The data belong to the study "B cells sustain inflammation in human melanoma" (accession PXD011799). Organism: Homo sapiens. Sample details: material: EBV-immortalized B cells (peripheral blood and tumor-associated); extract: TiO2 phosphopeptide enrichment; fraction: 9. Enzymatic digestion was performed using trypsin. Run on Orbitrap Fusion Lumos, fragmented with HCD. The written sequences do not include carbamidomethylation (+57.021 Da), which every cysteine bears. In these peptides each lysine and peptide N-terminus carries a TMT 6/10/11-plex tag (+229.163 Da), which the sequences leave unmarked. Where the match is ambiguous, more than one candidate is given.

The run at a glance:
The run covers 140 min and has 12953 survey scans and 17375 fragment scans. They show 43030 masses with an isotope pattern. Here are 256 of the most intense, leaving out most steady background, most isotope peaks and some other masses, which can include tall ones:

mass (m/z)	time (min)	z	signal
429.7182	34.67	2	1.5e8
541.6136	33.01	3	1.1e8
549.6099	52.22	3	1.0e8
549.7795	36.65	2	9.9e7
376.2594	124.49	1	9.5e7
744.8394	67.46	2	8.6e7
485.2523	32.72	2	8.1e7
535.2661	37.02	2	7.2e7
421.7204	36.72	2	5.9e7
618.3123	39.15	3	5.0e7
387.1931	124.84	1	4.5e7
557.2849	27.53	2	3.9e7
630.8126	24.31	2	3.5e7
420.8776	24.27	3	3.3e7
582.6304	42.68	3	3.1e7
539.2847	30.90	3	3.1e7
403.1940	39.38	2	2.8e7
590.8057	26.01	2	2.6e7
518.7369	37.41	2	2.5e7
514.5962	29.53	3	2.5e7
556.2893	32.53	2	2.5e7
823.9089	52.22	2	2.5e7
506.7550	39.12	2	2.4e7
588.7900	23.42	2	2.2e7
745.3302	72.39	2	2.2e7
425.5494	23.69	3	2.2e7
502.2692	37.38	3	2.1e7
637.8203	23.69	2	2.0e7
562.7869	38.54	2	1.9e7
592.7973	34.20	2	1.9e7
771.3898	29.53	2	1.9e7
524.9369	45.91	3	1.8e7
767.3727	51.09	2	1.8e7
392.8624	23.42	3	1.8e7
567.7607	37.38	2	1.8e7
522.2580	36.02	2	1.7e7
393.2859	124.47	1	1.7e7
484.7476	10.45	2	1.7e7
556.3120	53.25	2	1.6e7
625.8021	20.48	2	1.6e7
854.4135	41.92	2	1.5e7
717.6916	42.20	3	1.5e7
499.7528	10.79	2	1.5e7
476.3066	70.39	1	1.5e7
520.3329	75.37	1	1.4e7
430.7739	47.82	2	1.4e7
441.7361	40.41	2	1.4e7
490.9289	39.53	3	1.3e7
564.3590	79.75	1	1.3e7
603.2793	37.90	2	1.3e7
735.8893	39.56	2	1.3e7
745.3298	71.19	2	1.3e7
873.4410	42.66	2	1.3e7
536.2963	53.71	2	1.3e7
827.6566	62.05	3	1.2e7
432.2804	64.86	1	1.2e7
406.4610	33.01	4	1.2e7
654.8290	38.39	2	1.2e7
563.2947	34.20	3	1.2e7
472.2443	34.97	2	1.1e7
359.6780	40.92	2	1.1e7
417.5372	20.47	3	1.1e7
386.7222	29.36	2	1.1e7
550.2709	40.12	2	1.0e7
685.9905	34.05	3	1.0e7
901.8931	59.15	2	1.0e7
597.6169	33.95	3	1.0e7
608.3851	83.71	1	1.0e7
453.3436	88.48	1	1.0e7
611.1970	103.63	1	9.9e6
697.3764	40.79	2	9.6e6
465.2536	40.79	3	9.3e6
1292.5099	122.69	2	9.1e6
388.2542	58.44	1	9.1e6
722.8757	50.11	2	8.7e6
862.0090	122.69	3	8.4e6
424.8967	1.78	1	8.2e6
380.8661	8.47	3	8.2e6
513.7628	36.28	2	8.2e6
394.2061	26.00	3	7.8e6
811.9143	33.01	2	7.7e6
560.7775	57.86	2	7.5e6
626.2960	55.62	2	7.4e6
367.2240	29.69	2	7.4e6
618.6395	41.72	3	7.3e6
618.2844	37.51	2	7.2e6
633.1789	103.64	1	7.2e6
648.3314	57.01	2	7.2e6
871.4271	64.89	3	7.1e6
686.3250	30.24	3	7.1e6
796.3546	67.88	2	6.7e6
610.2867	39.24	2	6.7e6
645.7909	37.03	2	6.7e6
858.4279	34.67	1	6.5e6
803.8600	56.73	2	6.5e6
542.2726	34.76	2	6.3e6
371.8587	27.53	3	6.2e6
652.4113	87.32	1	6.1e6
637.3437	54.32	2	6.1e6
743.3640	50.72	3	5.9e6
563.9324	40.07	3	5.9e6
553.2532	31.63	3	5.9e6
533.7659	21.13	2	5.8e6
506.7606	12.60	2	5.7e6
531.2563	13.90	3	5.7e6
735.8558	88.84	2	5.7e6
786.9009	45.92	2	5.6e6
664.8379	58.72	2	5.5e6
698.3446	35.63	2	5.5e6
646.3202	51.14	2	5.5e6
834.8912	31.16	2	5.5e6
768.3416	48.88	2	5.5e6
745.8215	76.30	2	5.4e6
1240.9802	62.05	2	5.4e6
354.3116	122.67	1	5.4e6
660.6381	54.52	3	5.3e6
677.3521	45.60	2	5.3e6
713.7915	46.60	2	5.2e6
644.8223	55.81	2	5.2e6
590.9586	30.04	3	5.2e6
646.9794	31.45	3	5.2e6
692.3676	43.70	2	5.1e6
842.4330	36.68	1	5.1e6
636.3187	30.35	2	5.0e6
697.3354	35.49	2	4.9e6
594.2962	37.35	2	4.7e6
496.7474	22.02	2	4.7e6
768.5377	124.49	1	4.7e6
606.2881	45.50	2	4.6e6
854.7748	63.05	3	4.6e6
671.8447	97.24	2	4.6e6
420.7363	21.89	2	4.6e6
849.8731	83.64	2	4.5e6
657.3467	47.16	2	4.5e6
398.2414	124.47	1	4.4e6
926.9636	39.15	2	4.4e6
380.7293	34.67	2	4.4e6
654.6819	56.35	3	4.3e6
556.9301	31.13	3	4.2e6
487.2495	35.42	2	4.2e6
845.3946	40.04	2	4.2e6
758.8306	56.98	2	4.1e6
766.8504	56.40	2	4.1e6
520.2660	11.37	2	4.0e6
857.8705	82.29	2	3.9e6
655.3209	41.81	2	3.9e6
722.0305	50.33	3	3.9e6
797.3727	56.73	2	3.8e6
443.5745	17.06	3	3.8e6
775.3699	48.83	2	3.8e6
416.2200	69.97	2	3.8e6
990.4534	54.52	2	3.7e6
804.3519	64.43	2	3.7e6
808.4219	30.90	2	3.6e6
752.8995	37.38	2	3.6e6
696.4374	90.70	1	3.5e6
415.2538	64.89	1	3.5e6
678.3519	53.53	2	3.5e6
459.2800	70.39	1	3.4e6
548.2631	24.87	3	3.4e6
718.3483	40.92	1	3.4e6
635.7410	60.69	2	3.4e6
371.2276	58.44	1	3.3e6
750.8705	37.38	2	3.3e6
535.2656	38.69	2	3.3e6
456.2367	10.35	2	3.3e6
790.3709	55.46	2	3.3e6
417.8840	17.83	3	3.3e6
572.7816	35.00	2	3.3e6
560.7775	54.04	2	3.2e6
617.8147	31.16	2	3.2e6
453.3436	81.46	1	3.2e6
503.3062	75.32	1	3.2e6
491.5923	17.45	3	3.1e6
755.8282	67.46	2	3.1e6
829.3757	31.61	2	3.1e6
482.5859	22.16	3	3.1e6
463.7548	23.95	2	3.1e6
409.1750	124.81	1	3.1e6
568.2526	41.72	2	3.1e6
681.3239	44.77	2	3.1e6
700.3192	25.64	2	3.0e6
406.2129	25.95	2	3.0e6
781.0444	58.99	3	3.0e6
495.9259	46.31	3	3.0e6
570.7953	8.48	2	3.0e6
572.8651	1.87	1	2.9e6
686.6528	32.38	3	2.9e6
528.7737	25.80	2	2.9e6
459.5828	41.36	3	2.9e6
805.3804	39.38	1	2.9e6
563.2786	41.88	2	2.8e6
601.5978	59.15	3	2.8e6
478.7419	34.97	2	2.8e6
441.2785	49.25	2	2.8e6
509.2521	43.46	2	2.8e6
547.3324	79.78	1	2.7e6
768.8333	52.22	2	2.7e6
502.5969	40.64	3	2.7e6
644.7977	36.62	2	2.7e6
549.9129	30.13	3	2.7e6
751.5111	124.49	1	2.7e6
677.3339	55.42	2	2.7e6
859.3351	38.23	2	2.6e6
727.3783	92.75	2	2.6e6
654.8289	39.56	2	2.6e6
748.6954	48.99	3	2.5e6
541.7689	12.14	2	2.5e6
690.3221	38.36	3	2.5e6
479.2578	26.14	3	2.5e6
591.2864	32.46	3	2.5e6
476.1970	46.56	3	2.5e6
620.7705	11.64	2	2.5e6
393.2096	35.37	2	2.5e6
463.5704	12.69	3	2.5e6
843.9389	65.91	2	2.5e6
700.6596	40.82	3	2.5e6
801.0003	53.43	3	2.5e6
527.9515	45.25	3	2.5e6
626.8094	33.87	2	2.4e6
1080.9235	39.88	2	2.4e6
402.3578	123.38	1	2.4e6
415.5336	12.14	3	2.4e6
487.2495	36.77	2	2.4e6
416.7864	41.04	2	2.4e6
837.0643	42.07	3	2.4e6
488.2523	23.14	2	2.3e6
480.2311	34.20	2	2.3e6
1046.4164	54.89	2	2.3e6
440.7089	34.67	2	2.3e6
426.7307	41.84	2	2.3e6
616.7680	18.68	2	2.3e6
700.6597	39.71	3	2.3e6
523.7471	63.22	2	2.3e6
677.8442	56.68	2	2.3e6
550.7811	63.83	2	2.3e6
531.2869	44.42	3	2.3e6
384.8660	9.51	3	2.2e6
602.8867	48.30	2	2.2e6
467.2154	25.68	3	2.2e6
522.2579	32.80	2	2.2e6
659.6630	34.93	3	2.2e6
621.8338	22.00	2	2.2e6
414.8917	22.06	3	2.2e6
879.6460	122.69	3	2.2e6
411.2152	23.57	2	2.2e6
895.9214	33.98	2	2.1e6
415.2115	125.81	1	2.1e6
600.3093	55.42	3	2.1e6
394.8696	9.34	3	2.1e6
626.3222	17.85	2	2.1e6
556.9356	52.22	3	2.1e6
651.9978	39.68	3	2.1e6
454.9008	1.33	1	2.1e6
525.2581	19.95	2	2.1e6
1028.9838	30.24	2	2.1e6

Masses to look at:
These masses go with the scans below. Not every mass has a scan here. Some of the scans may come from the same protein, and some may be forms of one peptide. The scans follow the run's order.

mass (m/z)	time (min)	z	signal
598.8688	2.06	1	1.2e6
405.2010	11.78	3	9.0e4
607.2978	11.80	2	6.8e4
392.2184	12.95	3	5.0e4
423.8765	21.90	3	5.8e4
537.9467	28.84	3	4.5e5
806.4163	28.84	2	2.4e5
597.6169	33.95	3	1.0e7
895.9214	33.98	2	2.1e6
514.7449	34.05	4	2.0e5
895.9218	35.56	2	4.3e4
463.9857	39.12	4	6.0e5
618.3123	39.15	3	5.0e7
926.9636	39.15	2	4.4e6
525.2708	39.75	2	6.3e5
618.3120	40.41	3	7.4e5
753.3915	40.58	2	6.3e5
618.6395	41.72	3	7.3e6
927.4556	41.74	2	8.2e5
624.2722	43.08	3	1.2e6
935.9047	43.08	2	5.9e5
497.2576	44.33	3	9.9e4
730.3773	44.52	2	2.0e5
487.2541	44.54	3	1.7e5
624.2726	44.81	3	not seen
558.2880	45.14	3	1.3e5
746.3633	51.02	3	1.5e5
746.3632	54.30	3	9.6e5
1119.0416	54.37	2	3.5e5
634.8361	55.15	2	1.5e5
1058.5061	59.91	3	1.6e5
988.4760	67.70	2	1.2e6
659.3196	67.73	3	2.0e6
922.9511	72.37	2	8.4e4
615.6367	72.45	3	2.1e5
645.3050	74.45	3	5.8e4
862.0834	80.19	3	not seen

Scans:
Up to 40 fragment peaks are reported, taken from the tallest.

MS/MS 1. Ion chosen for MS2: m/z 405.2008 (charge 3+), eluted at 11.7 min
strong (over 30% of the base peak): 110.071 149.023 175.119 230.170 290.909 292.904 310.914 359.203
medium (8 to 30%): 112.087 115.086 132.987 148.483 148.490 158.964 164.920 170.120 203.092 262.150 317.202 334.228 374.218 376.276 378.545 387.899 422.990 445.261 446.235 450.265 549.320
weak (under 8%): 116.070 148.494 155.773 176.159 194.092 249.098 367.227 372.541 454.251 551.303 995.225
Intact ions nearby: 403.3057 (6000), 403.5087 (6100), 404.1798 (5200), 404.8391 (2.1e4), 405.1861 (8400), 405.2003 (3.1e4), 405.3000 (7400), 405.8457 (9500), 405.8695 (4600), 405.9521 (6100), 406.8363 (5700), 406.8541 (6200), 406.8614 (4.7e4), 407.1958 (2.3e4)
Candidates, best first:
- SQS[Phospho]RSPSR: 85%
- SQSRS[Phospho]PSR: 15%
Explained peaks, taking the likeliest candidate: immonium R-NH3 (112.087); y(1) (175.119); cleaved tag (230.170); y(2) (262.150); b(1) (317.202); y(3) (359.203); p-H3PO4+++ (372.541); b(2) (445.261); y(4) (446.235)

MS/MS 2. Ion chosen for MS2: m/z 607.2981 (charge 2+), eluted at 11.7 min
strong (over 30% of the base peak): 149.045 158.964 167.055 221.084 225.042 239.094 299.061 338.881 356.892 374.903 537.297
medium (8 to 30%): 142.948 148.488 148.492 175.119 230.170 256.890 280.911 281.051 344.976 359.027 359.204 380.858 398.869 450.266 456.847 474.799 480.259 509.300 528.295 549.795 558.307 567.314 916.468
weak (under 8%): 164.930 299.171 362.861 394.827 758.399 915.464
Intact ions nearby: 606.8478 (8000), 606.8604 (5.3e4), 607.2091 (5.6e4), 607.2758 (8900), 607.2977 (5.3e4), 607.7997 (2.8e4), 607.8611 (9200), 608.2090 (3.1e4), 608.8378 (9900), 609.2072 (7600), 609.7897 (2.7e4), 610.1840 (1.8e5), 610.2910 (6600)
Candidates, best first:
- SQSRS[Phospho]PSR: 40%
- S[Phospho]QSRSPSR: 25%
- SQS[Phospho]RSPSR: 15%
- SQSRSPS[Phospho]R: 5%
Explained peaks, taking the likeliest candidate: y(1) (175.119); cleaved tag (230.170); y(3) (359.204); p-H3PO4++ (558.307)

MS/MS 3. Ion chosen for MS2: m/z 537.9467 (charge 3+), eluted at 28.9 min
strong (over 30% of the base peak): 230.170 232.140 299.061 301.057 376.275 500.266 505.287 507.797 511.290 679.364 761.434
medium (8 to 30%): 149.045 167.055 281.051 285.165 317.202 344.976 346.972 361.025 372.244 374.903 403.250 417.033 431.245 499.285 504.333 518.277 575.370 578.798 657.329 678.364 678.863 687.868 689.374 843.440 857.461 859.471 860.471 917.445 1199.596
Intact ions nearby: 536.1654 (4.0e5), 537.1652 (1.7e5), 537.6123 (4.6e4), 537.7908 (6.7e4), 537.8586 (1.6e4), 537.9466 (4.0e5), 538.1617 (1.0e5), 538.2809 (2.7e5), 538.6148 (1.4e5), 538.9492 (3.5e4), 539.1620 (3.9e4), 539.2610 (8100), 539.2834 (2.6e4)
Candidates, best first:
- SNS[Phospho]PRGEAQK: 99%
Explained peaks: cleaved tag (230.170); b(1) (317.202); y(1) (376.275); a(2) (403.250); b(2) (431.245); y(7)-NH3++ (499.285); b(3)-H3PO4 (500.266); y(2) (504.333); p-H3PO4+++ (505.287); y(7)++ (507.797); y(3) (575.370); y(5) (761.434)

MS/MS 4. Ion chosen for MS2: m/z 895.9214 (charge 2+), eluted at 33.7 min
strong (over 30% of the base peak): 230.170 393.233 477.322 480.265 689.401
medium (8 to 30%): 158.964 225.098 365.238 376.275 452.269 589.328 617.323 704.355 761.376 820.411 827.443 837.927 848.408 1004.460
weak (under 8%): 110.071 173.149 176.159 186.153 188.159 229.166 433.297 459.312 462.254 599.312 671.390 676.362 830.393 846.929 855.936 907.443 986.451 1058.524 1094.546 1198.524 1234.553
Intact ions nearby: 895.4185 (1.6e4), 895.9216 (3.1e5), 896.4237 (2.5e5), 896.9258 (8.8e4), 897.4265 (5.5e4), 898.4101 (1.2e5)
Candidates, best first:
- YSHSGSSS[Phospho]PDTK: 90%
- YSHSGSS[Phospho]SPDTK: 5%
Explained peaks, taking the likeliest candidate: immonium H (110.071); int. SH (225.098); cleaved tag (230.170); a(1) (365.238); y(1) (376.275); b(1) (393.233); a(2) (452.269); y(2)-H2O (459.312); b(2)-H2O (462.254); y(2) (477.322); b(2) (480.265); a(3) (589.328); b(3)-H2O (599.312); b(3) (617.323); y(4)-H2O (671.390); a(4) (676.362); y(4) (689.401); b(4) (704.355); b(5) (761.376); a(6) (820.411); b(6)-H2O (830.393); p-H3PO4++ (846.929); b(6) (848.408); b(8)-H3PO4 (1004.460)

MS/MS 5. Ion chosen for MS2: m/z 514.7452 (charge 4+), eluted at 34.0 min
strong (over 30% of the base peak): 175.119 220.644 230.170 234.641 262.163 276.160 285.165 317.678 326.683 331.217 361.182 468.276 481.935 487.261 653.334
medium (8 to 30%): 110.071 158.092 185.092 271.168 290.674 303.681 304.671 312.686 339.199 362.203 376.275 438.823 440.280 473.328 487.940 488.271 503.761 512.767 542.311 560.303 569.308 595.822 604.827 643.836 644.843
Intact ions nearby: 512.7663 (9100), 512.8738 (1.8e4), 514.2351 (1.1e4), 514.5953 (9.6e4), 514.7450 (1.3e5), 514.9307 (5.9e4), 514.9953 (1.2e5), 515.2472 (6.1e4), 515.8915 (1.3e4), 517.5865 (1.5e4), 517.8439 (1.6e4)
Candidates, best first:
- THTT[Phospho]ALAGRSPS[Phospho]PASGR: 40%
- THT[Phospho]TALAGRSPS[Phospho]PASGR: 30%
- THTT[Phospho]ALAGRS[Phospho]PSPASGR: 15%
- THT[Phospho]TALAGRS[Phospho]PSPASGR: 15%
Explained peaks, taking the likeliest candidate: immonium H (110.071); y(1)-NH3 (158.092); y(1) (175.119); int. SP (185.092); cleaved tag (230.170); b(2)++ (234.641); b(3)-H2O++ (276.160); b(3)++ (285.165); b(4)-H3PO4++ (326.683); b(1) (331.217); b(5)-H3PO4++ (362.203); a(2) (440.280); b(2) (468.276); y(5) (487.261); y(11)-H3PO4++ (512.767); y(12)-H3PO4++ (569.308); y(13)-H3PO4++ (604.827); b(10)++ (653.334)

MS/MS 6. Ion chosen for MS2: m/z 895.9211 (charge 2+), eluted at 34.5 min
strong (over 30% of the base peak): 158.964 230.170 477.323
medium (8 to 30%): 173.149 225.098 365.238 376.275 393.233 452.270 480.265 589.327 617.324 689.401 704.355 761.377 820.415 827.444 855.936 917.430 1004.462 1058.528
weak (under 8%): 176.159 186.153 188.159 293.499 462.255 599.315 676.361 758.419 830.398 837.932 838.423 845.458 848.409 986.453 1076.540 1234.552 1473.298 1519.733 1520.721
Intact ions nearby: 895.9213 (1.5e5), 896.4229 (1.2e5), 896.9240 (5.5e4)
The same precursor as scan 4. Shared peaks include that scan's b(2), b(3), b(4), b(5), b(6), y(1), y(2) and y(4).
Candidates, best first:
- YSHSGSSS[Phospho]PDTK: 90%
- YSHSGSS[Phospho]SPDTK: 5%
Explained peaks, taking the likeliest candidate: int. SH (225.098); cleaved tag (230.170); a(1) (365.238); y(1) (376.275); b(1) (393.233); a(2) (452.270); b(2)-H2O (462.255); y(2) (477.323); b(2) (480.265); a(3) (589.327); b(3)-H2O (599.315); b(3) (617.324); a(4) (676.361); y(4) (689.401); b(4) (704.355); y(5)-H3PO4 (758.419); b(5) (761.377); a(6) (820.415); b(6)-H2O (830.398); y(6)-H3PO4 (845.458); b(6) (848.409); b(7)-H2O (917.430); b(8)-H3PO4 (1004.462); y(9)-H3PO4 (1076.540)

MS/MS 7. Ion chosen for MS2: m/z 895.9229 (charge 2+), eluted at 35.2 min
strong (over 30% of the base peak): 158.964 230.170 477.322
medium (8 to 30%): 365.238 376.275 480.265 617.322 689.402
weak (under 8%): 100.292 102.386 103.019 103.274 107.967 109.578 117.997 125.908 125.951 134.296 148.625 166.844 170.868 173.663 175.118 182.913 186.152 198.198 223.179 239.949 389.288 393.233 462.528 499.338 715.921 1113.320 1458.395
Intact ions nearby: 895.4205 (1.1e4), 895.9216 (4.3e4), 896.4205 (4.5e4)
The same precursor as scan 4. The peaks in common include scan 4's b(1), b(2), b(3), y(1), y(2) and y(4).
Candidates, best first:
- YSHSGSSS[Phospho]PDTK: 55%
- YSHS[Phospho]GSSSPDTK: 15%
- YSHSGSS[Phospho]SPDTK: 15%
- YSHSGS[Phospho]SSPDTK: 15%
Explained peaks, taking the likeliest candidate: cleaved tag (230.170); a(1) (365.238); y(1) (376.275); b(1) (393.233); y(2) (477.322); b(2) (480.265); b(3) (617.322); y(4) (689.402)

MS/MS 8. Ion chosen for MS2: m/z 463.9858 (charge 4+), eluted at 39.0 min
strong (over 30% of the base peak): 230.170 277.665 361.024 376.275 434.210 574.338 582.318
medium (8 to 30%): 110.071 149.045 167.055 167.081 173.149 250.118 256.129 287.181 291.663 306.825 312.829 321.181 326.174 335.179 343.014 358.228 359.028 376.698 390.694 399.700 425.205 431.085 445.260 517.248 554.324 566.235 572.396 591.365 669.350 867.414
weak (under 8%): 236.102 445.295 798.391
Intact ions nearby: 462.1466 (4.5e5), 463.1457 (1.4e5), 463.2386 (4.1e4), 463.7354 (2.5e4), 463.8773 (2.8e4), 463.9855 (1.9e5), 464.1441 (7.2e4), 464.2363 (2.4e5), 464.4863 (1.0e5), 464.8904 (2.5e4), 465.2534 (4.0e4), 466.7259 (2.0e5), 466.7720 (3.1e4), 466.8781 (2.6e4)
Candidates, best first:
- QSHSES[Phospho]PSLQSK: 98%
Explained peaks: immonium H (110.071); cleaved tag (230.170); y(3)-H2O++ (287.181); b(3)++ (291.663); b(4)-H2O++ (326.174); b(4)++ (335.179); b(1) (358.228); y(1) (376.275); b(5)-H2O++ (390.694); b(5)++ (399.700); b(6)-H3PO4++ (434.210); b(2) (445.260); y(2)-H2O (445.295); a(3) (554.324); b(8)-H2O++ (566.235); y(3)-NH3 (574.338); b(3) (582.318); y(3) (591.365); b(4) (669.350); b(5) (798.391); b(6)-H3PO4 (867.414)

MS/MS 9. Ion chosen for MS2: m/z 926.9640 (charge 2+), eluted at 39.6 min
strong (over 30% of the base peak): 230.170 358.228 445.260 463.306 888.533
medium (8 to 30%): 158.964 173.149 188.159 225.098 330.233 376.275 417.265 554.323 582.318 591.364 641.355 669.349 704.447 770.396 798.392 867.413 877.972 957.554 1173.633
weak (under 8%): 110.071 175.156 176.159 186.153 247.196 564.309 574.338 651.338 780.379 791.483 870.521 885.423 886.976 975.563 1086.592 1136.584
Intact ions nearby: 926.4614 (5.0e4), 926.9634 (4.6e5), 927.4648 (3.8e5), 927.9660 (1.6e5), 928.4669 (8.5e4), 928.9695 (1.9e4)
The same neutral mass as scan 8, at another charge. Shared peaks include that scan's b(1), b(2), b(3), b(4), b(5), y(1) and y(3).
Candidates, best first:
- QSHSES[Phospho]PSLQSK: 95%
Explained peaks: immonium H (110.071); int. SH (225.098); cleaved tag (230.170); a(1) (330.233); b(1) (358.228); y(1) (376.275); a(2) (417.265); b(2) (445.260); y(2) (463.306); a(3) (554.323); b(3)-H2O (564.309); y(3)-NH3 (574.338); b(3) (582.318); y(3) (591.364); a(4) (641.355); b(4)-H2O (651.338); b(4) (669.349); y(4) (704.447); a(5) (770.396); b(5)-H2O (780.379); y(5) (791.483); b(5) (798.392); b(6)-H3PO4 (867.413); y(6)-H2O (870.521); p-H3PO4++ (877.972); y(6) (888.533); y(7)-H3PO4 (957.554); y(8)-H3PO4 (1086.592); y(9)-H3PO4 (1173.633)

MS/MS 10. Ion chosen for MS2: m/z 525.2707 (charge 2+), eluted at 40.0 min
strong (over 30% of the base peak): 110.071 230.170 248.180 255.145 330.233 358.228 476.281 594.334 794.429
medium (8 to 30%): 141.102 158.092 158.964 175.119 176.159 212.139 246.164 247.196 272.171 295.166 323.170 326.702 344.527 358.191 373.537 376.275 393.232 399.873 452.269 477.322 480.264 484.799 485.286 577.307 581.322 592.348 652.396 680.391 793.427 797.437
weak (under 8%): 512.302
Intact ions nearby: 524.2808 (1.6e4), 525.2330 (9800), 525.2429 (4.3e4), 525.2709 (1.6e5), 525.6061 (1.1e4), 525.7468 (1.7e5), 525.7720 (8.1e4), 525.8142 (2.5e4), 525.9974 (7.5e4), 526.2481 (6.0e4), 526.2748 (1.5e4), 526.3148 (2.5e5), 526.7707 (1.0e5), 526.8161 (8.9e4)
Candidates, best first:
- QPGS[Phospho]VPR: 98%
Explained peaks: y(1)-NH3 (158.092); y(1) (175.119); cleaved tag (230.170); y(2)-NH3 (255.145); y(2) (272.171); a(1) (330.233); b(1) (358.228); p-H3PO4++ (476.281); b(3) (512.302); b(4)-H3PO4 (581.322); y(6)-H3PO4 (594.334); b(5)-H3PO4 (680.391)

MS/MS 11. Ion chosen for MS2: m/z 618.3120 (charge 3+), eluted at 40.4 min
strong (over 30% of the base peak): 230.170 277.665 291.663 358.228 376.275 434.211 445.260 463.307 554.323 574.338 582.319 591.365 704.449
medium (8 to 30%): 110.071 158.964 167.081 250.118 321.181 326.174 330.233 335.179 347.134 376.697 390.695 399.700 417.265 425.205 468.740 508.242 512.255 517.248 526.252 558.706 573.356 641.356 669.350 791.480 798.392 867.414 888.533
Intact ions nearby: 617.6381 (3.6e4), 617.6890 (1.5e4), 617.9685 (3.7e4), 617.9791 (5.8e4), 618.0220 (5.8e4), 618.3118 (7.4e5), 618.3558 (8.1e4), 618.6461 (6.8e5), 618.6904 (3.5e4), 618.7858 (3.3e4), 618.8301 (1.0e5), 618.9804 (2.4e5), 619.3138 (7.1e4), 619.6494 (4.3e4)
The same neutral mass as scan 8, in a different charge state. Shared peaks include that scan's b(3), b(3)++, b(4), b(4)++, b(5), b(5)++, y(1) and y(3).
Candidates, best first:
- QSHSES[Phospho]PSLQSK: 99%
Explained peaks: immonium H (110.071); cleaved tag (230.170); b(3)++ (291.663); b(4)-H2O++ (326.174); a(1) (330.233); b(4)++ (335.179); b(1) (358.228); y(1) (376.275); b(5)-H2O++ (390.695); b(5)++ (399.700); a(2) (417.265); b(6)-H3PO4++ (434.211); b(2) (445.260); y(2) (463.307); b(8)-H3PO4++ (526.252); a(3) (554.323); y(3)-H2O (573.356); y(3)-NH3 (574.338); b(3) (582.319); y(3) (591.365); a(4) (641.356); b(4) (669.350); y(4) (704.449); y(5) (791.480); b(5) (798.392); b(6)-H3PO4 (867.414); y(6) (888.533)

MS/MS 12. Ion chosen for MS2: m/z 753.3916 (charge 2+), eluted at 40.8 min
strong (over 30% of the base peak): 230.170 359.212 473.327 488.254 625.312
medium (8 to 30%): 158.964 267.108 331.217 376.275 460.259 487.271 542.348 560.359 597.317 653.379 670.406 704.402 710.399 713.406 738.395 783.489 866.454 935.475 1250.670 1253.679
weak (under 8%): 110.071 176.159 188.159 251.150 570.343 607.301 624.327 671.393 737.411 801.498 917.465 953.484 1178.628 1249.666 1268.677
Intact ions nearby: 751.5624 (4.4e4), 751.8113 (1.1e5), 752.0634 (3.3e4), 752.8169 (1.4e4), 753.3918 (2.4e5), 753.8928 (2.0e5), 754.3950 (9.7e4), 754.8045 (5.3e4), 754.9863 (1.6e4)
Candidates, best first:
- EEDLDDSPK: 70%
Explained peaks: cleaved tag (230.170); a(1) (331.217); b(1) (359.212); y(1) (376.275); a(2) (460.259); y(2) (473.327); b(2) (488.254); y(3)-H2O (542.348); y(3) (560.359)

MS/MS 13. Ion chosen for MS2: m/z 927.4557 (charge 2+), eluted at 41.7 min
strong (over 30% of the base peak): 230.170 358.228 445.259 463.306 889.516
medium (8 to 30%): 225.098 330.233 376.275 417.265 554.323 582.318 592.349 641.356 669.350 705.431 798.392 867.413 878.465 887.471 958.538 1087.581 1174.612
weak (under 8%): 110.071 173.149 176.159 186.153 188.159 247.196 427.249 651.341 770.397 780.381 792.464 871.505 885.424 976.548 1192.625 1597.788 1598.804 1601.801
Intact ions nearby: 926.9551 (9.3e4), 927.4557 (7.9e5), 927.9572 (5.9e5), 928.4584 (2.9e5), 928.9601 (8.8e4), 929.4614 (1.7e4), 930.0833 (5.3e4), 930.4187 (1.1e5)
Compared with scan 11, this peptide measures about 0.98 Da heavier. The peaks in common include scan 11's b(1), b(2), b(3), b(4), b(5), y(1) and y(2). Moved by the same mass: scan 11's y(3) to 592.349, y(4) to 705.431.
Candidates, best first:
- QSHSESPS[Phospho]LQ[Deamidated]SK: 90%
Explained peaks: immonium H (110.071); int. SH (225.098); cleaved tag (230.170); a(1) (330.233); b(1) (358.228); y(1) (376.275); a(2) (417.265); b(2)-H2O (427.249); b(2) (445.259); y(2) (463.306); a(3) (554.323); b(3) (582.318); y(3) (592.349); a(4) (641.356); b(4)-H2O (651.341); b(4) (669.350); y(4) (705.431); a(5) (770.397); b(5)-H2O (780.381); b(5) (798.392); b(6)-H2O (867.413); y(6)-H3PO4 (871.505); p-H3PO4++ (878.465); b(6) (885.424); y(7)-H3PO4 (958.538); y(8)-H3PO4 (1087.581); y(9)-H3PO4 (1174.612)

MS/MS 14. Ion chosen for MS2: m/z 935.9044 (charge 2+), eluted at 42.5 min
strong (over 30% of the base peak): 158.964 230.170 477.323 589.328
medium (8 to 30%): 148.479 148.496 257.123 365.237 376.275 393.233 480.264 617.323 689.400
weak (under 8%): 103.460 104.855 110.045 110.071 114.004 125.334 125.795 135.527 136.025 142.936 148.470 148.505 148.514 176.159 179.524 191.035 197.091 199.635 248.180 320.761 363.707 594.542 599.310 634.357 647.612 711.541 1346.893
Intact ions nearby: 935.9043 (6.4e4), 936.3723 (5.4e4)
Candidates, best first:
- YSHS[Phospho]GSSS[Phospho]PDTK: 30%
- YSHSGS[Phospho]SS[Phospho]PDTK: 20%
- YSHSGSS[Phospho]S[Phospho]PDTK: 20%
- YSHS[Phospho]GSS[Phospho]SPDTK: 10%
Explained peaks, taking the likeliest candidate: immonium H (110.071); cleaved tag (230.170); a(1) (365.237); y(1) (376.275); b(1) (393.233); y(2) (477.323); b(2) (480.264); a(3) (589.328); b(3)-H2O (599.310); b(3) (617.323); y(4) (689.400)

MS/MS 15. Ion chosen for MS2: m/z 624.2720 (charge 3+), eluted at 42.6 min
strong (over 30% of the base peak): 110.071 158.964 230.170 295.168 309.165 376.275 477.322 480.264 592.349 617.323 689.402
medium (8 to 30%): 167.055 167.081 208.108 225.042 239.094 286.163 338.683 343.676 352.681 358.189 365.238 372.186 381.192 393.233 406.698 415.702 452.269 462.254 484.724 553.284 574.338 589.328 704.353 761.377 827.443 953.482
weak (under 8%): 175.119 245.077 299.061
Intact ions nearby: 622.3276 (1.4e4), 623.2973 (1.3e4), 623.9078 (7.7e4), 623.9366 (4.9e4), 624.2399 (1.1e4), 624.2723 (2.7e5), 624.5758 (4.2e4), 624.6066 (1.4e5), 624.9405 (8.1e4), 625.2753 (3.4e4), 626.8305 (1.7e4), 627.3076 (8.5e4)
Relative to scan 4, this peptide measures about 79.97 Da heavier. The peaks in common include that scan's b(1), b(2), b(3), b(4), b(5), y(1), y(2) and y(4).
Candidates, best first:
- YSHSGS[Phospho]SS[Phospho]PDTK: 70%
- YSHSGS[Phospho]S[Phospho]SPDTK: 20%
- YSHSGSS[Phospho]S[Phospho]PDTK: 5%
Explained peaks, taking the likeliest candidate: immonium H (110.071); cleaved tag (230.170); b(3)++ (309.165); b(4)-H2O++ (343.676); b(4)++ (352.681); a(1) (365.238); b(5)-H2O++ (372.186); y(1) (376.275); b(5)++ (381.192); b(1) (393.233); b(6)-H3PO4++ (415.702); a(2) (452.269); b(2)-H2O (462.254); y(2) (477.322); b(2) (480.264); y(3)-H2O (574.338); a(3) (589.328); y(3) (592.349); b(3) (617.323); y(4) (689.402); b(4) (704.353); b(5) (761.377)

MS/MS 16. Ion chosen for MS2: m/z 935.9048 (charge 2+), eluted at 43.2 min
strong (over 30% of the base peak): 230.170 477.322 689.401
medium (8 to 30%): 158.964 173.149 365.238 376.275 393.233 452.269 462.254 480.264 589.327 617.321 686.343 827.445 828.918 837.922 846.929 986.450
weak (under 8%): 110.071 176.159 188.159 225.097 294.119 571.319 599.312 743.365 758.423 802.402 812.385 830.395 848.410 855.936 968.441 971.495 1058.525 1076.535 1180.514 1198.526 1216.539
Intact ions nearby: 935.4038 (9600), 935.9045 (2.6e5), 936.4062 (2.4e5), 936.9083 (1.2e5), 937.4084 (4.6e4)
Relative to scan 4, the neutral mass is about 79.97 Da heavier. Shared peaks include that scan's b(1), b(2), b(3), b(6), y(1), y(2) and y(4).
Candidates, best first:
- YSHSGSS[Phospho]S[Phospho]PDTK: 70%
- YSHS[Phospho]GSSS[Phospho]PDTK: 20%
- YSHSGS[Phospho]SS[Phospho]PDTK: 10%
Explained peaks, taking the likeliest candidate: immonium H (110.071); int. SH (225.097); cleaved tag (230.170); a(1) (365.238); y(1) (376.275); b(1) (393.233); a(2) (452.269); b(2)-H2O (462.254); y(2) (477.322); b(2) (480.264); a(3) (589.327); b(3)-H2O (599.312); b(3) (617.321); b(4)-H2O (686.343); y(4) (689.401); b(5)-H2O (743.365); y(5)-H3PO4 (758.423); b(6)-H2O (830.395); b(6) (848.410)

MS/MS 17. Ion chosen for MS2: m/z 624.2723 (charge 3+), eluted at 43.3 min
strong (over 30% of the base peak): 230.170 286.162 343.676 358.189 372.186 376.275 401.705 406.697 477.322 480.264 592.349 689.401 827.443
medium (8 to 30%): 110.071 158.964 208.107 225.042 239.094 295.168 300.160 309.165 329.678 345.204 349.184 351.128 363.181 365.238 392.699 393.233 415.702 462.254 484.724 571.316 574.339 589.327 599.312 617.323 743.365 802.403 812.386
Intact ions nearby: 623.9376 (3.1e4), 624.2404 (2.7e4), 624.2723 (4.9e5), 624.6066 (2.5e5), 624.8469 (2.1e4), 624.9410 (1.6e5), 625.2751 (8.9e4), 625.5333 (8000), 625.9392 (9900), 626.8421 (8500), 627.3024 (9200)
Relative to scan 4, the neutral mass is about 79.97 Da heavier. Shared peaks include scan 4's b(1), b(2), b(3), y(1), y(2) and y(4).
Candidates, best first:
- YSHS[Phospho]GSSS[Phospho]PDTK: 70%
- YSHS[Phospho]GSS[Phospho]SPDTK: 25%
Explained peaks, taking the likeliest candidate: immonium H (110.071); cleaved tag (230.170); b(3)-H2O++ (300.160); b(3)++ (309.165); b(4)-H3PO4++ (343.676); y(4)++ (345.204); a(1) (365.238); b(5)-H3PO4++ (372.186); y(1) (376.275); b(1) (393.233); b(6)-H3PO4++ (415.702); b(2)-H2O (462.254); y(2) (477.322); b(2) (480.264); y(3)-H2O (574.339); a(3) (589.327); y(3) (592.349); b(3)-H2O (599.312); b(3) (617.323); y(4) (689.401); b(5)-H3PO4 (743.365)

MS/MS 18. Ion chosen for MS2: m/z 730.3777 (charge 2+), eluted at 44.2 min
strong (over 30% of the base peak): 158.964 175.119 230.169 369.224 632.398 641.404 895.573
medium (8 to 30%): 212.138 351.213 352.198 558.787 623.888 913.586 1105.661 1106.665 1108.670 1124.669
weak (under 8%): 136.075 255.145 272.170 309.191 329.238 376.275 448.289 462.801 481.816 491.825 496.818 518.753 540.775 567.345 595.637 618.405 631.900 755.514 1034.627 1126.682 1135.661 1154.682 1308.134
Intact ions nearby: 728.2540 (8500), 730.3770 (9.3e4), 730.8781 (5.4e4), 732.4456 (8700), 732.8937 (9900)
Candidates, best first:
- VKS[Phospho]GT[Phospho]PPR: 99%
Explained peaks: y(1) (175.119); cleaved tag (230.169); y(2)-NH3 (255.145); y(2) (272.170); b(1) (329.238); y(3)-H2O (351.213); y(3)-NH3 (352.198); y(3) (369.224); b(3)-H3PO4 (755.514)

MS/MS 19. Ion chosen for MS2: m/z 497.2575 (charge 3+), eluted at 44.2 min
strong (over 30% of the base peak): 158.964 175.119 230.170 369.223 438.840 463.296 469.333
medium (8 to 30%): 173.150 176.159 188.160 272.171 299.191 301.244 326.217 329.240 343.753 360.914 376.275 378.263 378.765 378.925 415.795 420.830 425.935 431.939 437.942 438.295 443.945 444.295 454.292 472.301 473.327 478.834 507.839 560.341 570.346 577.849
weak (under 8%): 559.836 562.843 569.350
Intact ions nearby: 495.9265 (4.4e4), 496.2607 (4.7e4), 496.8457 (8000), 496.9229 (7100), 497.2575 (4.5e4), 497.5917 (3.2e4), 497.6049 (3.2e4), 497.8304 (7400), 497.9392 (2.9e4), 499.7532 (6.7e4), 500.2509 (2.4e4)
Candidates, best first:
- VKS[Phospho]ST[Phospho]PPR: 65%
- VKSS[Phospho]T[Phospho]PPR: 15%
- VKS[Phospho]S[Phospho]TPPR: 15%
Explained peaks, taking the likeliest candidate: y(1) (175.119); cleaved tag (230.170); y(2) (272.171); a(1) (301.244); b(1) (329.240); b(2)++ (343.753); y(3) (369.223); b(3)-H3PO4++ (378.263)

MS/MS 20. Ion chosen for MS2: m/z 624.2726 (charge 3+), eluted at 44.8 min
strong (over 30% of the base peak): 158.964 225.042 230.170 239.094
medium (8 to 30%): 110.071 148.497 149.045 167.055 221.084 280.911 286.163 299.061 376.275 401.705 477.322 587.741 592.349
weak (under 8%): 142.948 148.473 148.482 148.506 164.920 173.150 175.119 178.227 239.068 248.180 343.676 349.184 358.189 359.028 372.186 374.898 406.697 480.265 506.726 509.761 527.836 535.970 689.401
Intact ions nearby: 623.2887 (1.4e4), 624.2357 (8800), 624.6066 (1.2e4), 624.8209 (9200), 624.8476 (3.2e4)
Relative to scan 4, this peptide measures about 79.97 Da heavier. Recurring here: that scan's b(2), y(1), y(2) and y(4).
Candidates, best first:
- YSHS[Phospho]GSSS[Phospho]PDTK: 55%
- YSHS[Phospho]GSS[Phospho]SPDTK: 25%
- YSHS[Phospho]GS[Phospho]SSPDTK: 15%
Explained peaks, taking the likeliest candidate: immonium H (110.071); cleaved tag (230.170); b(4)-H3PO4++ (343.676); b(5)-H3PO4++ (372.186); y(1) (376.275); y(2) (477.322); b(2) (480.265); y(7)-H2O++ (506.726); y(3) (592.349); y(4) (689.401)

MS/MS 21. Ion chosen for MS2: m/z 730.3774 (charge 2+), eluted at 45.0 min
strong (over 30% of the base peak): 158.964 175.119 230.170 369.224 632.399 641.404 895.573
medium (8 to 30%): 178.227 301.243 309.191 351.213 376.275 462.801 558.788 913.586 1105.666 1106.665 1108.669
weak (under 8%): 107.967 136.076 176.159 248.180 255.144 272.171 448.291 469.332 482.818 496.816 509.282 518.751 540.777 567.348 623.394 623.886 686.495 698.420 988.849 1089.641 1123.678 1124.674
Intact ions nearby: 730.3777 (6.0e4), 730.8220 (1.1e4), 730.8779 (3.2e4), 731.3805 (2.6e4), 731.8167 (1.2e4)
Same precursor as scan 18. Shared peaks include scan 18's y(1), y(2) and y(3).
Candidates, best first:
- VKS[Phospho]GT[Phospho]PPR: 99%
Explained peaks: y(1) (175.119); cleaved tag (230.170); y(2)-NH3 (255.144); y(2) (272.171); a(1) (301.243); y(3)-H2O (351.213); y(3) (369.224); y(5)-H3PO4 (509.282); b(2) (686.495)

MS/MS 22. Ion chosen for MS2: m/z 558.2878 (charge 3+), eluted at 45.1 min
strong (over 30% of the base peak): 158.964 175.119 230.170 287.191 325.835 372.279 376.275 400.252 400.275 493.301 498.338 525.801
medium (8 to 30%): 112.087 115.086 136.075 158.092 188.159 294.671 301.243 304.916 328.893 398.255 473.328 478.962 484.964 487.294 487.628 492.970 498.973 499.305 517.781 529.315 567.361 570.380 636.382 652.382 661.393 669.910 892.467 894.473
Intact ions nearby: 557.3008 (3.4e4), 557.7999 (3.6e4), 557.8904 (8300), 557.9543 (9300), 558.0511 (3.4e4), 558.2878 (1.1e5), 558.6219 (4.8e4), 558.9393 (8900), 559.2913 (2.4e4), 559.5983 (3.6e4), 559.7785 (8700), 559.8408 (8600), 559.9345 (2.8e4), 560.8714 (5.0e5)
Candidates, best first:
- VAERRS[Phospho]S[Phospho]PLLR: 99%
Explained peaks: immonium R-NH3 (112.087); y(1)-NH3 (158.092); y(1) (175.119); cleaved tag (230.170); a(1) (301.243); a(2) (372.279); b(2) (400.275); y(4) (498.338); b(3) (529.315); y(5)-H3PO4 (567.361)

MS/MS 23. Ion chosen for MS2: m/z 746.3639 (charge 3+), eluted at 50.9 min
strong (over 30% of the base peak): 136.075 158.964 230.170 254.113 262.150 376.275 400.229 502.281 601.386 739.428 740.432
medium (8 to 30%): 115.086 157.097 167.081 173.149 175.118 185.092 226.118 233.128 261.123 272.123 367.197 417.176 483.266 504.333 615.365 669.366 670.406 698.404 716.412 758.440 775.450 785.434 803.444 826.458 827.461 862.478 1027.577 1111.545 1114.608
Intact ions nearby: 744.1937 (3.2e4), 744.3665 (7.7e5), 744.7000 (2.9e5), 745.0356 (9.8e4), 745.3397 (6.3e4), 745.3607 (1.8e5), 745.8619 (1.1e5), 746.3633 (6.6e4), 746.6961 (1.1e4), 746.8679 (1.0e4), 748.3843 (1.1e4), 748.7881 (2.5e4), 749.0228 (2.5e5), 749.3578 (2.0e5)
Candidates, best first:
- QGSITSPQANEQSVT[Phospho]PQR: 95%
Explained peaks: y(1) (175.118); cleaved tag (230.170); y(3) (400.229); y(4)-H3PO4 (483.266); b(3) (502.281); b(4) (615.365); y(6)-H3PO4 (669.366); b(5)-H2O (698.404); b(5) (716.412); a(6) (775.450); b(6)-H2O (785.434); b(6) (803.444); y(10)-H3PO4 (1111.545)

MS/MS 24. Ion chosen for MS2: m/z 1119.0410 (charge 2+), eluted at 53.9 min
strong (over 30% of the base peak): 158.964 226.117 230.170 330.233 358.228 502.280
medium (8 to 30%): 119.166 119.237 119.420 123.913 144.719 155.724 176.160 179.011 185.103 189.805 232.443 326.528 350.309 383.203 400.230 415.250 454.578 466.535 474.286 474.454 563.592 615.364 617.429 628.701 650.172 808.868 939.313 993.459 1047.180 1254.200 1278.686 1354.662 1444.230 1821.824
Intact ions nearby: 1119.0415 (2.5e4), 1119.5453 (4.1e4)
The same neutral mass as scan 23, at another charge, but 3 min later. A modification may sit on another residue here, which would move the fragments between the two sites. Shared peaks include that scan's b(3), b(4) and y(3).
Candidates, best first:
- QGSITS[Phospho]PQANEQSVTPQR: 70%
- QGSIT[Phospho]SPQANEQSVTPQR: 20%
Explained peaks, taking the likeliest candidate: cleaved tag (230.170); a(1) (330.233); b(1) (358.228); y(3)-NH3 (383.203); y(3) (400.230); b(2) (415.250); a(3) (474.286); b(3) (502.280); b(4) (615.364); y(12) (1354.662)

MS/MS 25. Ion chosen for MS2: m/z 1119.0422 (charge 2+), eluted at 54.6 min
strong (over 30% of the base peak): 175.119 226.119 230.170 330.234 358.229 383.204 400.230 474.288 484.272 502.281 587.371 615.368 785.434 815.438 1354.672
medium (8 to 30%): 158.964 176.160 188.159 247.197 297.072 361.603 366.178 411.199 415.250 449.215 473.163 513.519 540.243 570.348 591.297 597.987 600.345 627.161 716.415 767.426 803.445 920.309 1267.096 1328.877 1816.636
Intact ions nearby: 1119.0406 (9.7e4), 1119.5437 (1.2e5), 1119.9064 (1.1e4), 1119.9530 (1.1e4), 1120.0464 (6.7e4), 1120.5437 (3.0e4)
Same neutral mass as scan 23, at another charge, but 4 min later. A modification may sit on another residue here, which would move the fragments between the two sites. Recurring here: scan 23's b(3), b(4), b(5), y(1) and y(3).
Candidates, best first:
- QGSITS[Phospho]PQANEQSVTPQR: 99%
Explained peaks: y(1) (175.119); int. PQ (226.119); cleaved tag (230.170); a(1) (330.234); b(1) (358.229); y(3)-NH3 (383.204); y(3) (400.230); int. PQAN (411.199); b(2) (415.250); a(3) (474.288); b(3)-H2O (484.272); b(3) (502.281); int. PQANE (540.243); a(4) (587.371); y(5) (600.345); b(4) (615.368); b(5) (716.415); b(6)-H3PO4 (785.434); y(7) (815.438); y(12) (1354.672)

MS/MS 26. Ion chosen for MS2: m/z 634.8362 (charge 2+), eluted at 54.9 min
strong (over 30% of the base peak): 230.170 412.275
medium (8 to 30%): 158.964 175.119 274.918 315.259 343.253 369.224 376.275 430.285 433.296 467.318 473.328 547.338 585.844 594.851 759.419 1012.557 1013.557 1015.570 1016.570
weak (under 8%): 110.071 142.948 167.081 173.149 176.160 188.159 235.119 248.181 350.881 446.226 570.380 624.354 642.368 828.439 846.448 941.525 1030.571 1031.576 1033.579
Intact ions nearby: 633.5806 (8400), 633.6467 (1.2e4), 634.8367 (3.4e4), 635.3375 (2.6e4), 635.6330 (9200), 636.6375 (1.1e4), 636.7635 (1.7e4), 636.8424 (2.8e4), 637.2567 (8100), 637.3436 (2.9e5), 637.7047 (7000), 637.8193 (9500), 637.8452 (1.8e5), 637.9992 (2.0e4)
Candidates, best first:
- LS[Phospho]PDNGK: 99%
Explained peaks: cleaved tag (230.170); a(1) (315.259); b(1) (343.253); y(1) (376.275); b(2)-H3PO4 (412.275); y(2) (433.296); y(3) (547.338); p-H3PO4++ (585.844); b(4)-H3PO4 (624.354); y(5) (759.419); y(6)-H3PO4 (828.439)

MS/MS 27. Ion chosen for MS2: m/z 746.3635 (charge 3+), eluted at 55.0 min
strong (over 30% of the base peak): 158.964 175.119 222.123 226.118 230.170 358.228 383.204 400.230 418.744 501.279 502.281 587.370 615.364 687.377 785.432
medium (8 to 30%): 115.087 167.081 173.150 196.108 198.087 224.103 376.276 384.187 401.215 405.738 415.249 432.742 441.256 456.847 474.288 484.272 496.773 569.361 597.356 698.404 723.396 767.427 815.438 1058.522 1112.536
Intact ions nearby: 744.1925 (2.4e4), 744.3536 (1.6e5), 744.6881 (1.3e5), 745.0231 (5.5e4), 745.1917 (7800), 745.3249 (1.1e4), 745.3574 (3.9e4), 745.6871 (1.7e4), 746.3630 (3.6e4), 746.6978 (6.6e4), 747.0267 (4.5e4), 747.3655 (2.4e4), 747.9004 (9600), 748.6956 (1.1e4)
Same neutral mass as scan 25, at another charge and at about the same time. The peaks in common include scan 25's b(1), b(2), b(3), b(4), y(1), y(3) and y(7).
Candidates, best first:
- QGSITS[Phospho]PQANEQSVTPQR: 70%
- QGSIT[Phospho]SPQANEQSVTPQR: 25%
Explained peaks, taking the likeliest candidate: y(1) (175.119); int. PQ (226.118); cleaved tag (230.170); b(1) (358.228); y(3)-NH3 (383.204); y(3) (400.230); b(2) (415.249); a(3) (474.288); b(3)-H2O (484.272); y(4) (501.279); b(3) (502.281); a(4) (587.370); b(4)-H2O (597.356); b(4) (615.364); y(6) (687.377); b(5)-H2O (698.404); b(6)-H3PO4 (785.432); y(7) (815.438); y(9) (1058.522); y(10)-NH3 (1112.536)

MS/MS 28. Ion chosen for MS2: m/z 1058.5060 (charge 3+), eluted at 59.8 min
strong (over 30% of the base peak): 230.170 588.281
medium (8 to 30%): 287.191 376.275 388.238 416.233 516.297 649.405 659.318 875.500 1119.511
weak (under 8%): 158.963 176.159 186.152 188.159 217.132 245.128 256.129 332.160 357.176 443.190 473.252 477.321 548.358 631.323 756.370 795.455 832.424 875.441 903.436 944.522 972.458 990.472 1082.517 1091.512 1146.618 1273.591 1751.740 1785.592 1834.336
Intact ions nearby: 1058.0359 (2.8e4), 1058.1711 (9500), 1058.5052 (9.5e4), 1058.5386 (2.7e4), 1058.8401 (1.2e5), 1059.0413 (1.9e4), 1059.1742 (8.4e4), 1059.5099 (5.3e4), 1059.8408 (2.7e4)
Candidates, best first:
- GEGDAPFSEPGTTS[Phospho]TQRPSSPETATK: 30%
- GEGDAPFSEPGTT[Phospho]STQRPSSPETATK: 20%
- GEGDAPFSEPGTTST[Phospho]QRPSSPETATK: 15%
- GEGDAPFSEPGT[Phospho]TSTQRPSSPETATK: 15%
Explained peaks, taking the likeliest candidate: int. PF-CO (217.132); cleaved tag (230.170); int. PF (245.128); int. PGT (256.129); b(1) (287.191); int. PFS (332.160); int. PGTT (357.176); y(1) (376.275); a(2) (388.238); b(2) (416.233); b(3) (473.252); y(2) (477.321); y(3) (548.358); b(4) (588.281); a(5) (631.323); y(4) (649.405); b(5) (659.318); b(6) (756.370); a(7) (875.441); y(6) (875.500); b(7) (903.436); y(7)-H2O (944.522); b(8)-H2O (972.458); b(8) (990.472); a(9) (1091.512); b(9) (1119.511); y(9) (1146.618); b(11) (1273.591)

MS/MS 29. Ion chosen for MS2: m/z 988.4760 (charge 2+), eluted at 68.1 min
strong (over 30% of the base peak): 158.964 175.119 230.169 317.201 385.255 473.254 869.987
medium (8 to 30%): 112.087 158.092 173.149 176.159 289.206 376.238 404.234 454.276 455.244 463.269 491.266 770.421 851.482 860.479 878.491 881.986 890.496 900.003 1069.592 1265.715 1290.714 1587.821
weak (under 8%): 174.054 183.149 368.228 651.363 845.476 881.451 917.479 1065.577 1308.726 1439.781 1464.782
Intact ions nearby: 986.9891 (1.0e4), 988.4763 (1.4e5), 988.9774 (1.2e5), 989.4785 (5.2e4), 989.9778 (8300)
Candidates, best first:
- SSSPVTELAS[Phospho]RS[Phospho]PIR: 90%
- SSSPVT[Phospho]ELASRS[Phospho]PIR: 5%
Explained peaks, taking the likeliest candidate: immonium R-NH3 (112.087); y(1)-NH3 (158.092); y(1) (175.119); cleaved tag (230.169); a(1) (289.206); b(1) (317.201); y(3)-NH3 (368.228); a(2) (376.238); y(3) (385.255); b(2) (404.234); y(4)-H3PO4 (454.276); a(3) (463.269); b(3)-H2O (473.254); b(3) (491.266); b(6)-H2O (770.421); b(7) (917.479)

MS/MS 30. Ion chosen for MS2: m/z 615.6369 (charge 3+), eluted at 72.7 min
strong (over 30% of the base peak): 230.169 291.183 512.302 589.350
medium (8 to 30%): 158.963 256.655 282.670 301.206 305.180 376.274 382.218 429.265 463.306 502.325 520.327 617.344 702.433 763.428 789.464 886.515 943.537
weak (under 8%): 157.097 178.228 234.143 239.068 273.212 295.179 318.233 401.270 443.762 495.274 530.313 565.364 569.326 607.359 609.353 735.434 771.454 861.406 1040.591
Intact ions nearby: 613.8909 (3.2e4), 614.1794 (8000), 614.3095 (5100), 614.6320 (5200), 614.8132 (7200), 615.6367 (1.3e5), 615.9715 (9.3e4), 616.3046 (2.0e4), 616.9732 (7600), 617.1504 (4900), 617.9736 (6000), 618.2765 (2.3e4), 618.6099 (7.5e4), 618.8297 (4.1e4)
Candidates, best first:
- AQT[Phospho]PPGPSLS[Phospho]GSK: 90%
- AQT[Phospho]PPGPS[Phospho]LSGSK: 5%
Explained peaks, taking the likeliest candidate: cleaved tag (230.169); a(1) (273.212); y(4)-H3PO4++ (295.179); b(1) (301.206); y(1) (376.274); a(2) (401.270); b(2) (429.265); y(7)-H3PO4++ (443.762); y(2) (463.306); b(3)-H3PO4 (512.302); y(3) (520.327); y(10)-H3PO4++ (569.326); y(4)-H3PO4 (589.350); b(4)-H3PO4 (609.353); y(5)-H3PO4 (702.433); b(6)-H3PO4 (763.428); y(6)-H3PO4 (789.464); b(6) (861.406); y(7)-H3PO4 (886.515); y(8)-H3PO4 (943.537); y(9)-H3PO4 (1040.591)

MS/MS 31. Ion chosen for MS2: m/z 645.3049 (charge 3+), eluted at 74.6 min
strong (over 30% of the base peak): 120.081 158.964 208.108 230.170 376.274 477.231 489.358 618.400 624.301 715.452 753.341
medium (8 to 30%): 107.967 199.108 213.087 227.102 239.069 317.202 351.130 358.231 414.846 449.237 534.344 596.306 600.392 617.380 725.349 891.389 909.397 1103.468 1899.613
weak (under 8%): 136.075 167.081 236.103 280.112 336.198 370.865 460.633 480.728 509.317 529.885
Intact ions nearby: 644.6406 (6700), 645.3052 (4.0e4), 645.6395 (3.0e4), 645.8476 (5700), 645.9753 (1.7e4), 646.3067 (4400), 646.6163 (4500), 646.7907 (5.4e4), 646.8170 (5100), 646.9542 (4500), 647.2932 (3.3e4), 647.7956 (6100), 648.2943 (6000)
Candidates, best first:
- SCFESS[Phospho]PDPELK: 80%
- SCFES[Phospho]SPDPELK: 20%
Explained peaks, taking the likeliest candidate: immonium F (120.081); int. PE-CO (199.108); int. PD (213.087); int. PE (227.102); cleaved tag (230.170); b(1) (317.202); y(4)++ (358.231); y(1) (376.274); a(2) (449.237); b(2) (477.231); y(2) (489.358); a(3) (596.306); y(3)-H2O (600.392); y(3) (618.400); b(3) (624.301); y(4) (715.452); a(4) (725.349); b(4) (753.341); b(6)-H3PO4 (909.397)

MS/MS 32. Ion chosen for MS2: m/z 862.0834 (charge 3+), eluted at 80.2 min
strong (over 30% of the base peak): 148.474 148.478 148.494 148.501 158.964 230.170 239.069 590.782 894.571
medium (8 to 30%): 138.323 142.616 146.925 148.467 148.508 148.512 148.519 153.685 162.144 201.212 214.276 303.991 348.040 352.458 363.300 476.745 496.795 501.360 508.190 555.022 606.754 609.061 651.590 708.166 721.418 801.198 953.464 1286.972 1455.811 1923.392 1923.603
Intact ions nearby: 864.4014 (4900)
Candidates, best first: no confident match

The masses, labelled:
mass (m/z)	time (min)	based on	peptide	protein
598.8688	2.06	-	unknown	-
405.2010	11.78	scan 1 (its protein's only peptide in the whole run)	SQS[Phospho]RSPSR (site uncertain)	NKTR (or a close relative) (rests on one peptide)
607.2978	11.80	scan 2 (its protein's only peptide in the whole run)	SQSRS[Phospho]PSR (site uncertain)	NKTR (or a close relative) (rests on one peptide)
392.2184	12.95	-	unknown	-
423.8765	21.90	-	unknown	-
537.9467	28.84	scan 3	SNS[Phospho]PRGEAQK	SPEN
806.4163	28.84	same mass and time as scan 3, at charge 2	SNS[Phospho]PRGEAQK	SPEN
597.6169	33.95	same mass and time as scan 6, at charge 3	YSHSGSSS[Phospho]PDTK (site uncertain)	SRRM2
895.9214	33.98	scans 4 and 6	YSHSGSSS[Phospho]PDTK (site uncertain)	SRRM2
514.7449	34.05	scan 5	THTT[Phospho]ALAGRSPS[Phospho]PASGR (site uncertain)	SRRM2
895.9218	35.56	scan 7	YSHSGSSS[Phospho]PDTK (site uncertain)	SRRM2
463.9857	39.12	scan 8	QSHSES[Phospho]PSLQSK	SRRM2
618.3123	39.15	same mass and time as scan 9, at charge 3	QSHSES[Phospho]PSLQSK	SRRM2
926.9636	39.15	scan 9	QSHSES[Phospho]PSLQSK	SRRM2
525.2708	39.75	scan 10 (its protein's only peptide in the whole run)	QPGS[Phospho]VPR	ADAM9 (rests on one peptide)
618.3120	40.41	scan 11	QSHSES[Phospho]PSLQSK	SRRM2
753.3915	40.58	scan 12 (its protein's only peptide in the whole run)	EEDLDDSPK (uncertain)	TSHZ1, if the peptide is right (rests on one peptide)
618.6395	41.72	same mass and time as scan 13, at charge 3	QSHSESPS[Phospho]LQ[Deamidated]SK	SRRM2
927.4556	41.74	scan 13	QSHSESPS[Phospho]LQ[Deamidated]SK	SRRM2
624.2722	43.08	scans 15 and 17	YSHS[Phospho]GSSS[Phospho]PDTK (site uncertain)	SRRM2
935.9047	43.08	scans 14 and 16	YSHSGSS[Phospho]S[Phospho]PDTK (site uncertain)	SRRM2
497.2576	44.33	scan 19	VKS[Phospho]ST[Phospho]PPR (site uncertain)	SRRM2
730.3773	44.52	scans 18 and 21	VKS[Phospho]GT[Phospho]PPR	SRRM2
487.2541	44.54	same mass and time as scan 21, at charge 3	VKS[Phospho]GT[Phospho]PPR	SRRM2
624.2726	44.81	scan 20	YSHS[Phospho]GSSS[Phospho]PDTK (site uncertain)	SRRM2
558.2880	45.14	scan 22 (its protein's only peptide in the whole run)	VAERRS[Phospho]S[Phospho]PLLR	HDAC9 (or a close relative) (rests on one peptide)
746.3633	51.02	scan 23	QGSITSPQANEQSVT[Phospho]PQR	SRRM2
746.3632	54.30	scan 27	QGSITS[Phospho]PQANEQSVTPQR (site uncertain)	SRRM2
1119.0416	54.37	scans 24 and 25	QGSITS[Phospho]PQANEQSVTPQR	SRRM2
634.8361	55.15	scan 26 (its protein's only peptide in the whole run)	LS[Phospho]PDNGK	TRIM34 (rests on one peptide)
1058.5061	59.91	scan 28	GEGDAPFSEPGTTS[Phospho]TQRPSSPETATK (only a guess)	SRRM2, if the peptide is right
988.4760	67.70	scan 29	SSSPVTELAS[Phospho]RS[Phospho]PIR (site uncertain)	SRRM2
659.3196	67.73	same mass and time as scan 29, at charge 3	SSSPVTELAS[Phospho]RS[Phospho]PIR (site uncertain)	SRRM2
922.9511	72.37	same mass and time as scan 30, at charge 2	AQT[Phospho]PPGPSLS[Phospho]GSK (site uncertain)	SRRM2
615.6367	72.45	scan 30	AQT[Phospho]PPGPSLS[Phospho]GSK (site uncertain)	SRRM2
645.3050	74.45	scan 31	SCFESS[Phospho]PDPELK (site uncertain)	SRRM2
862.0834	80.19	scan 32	unknown	-

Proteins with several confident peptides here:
- Scans 4, 5, 6, 7, 8, 9, 11, 13, 14, 15, 16, 17, 18, 19, 20, 21, 23, 24, 25, 27, 29, 30 and 31: 9 peptides of Serine/arginine repetitive matrix protein 2 (SRRM2, Q9UQ35). These scans cover residues 286-302, 844-869, 871-882, 899-906, 967-978, 1001-1013, 1078-1089 and 1101-1115 of its 2752 residues. Scan 28 may belong here too.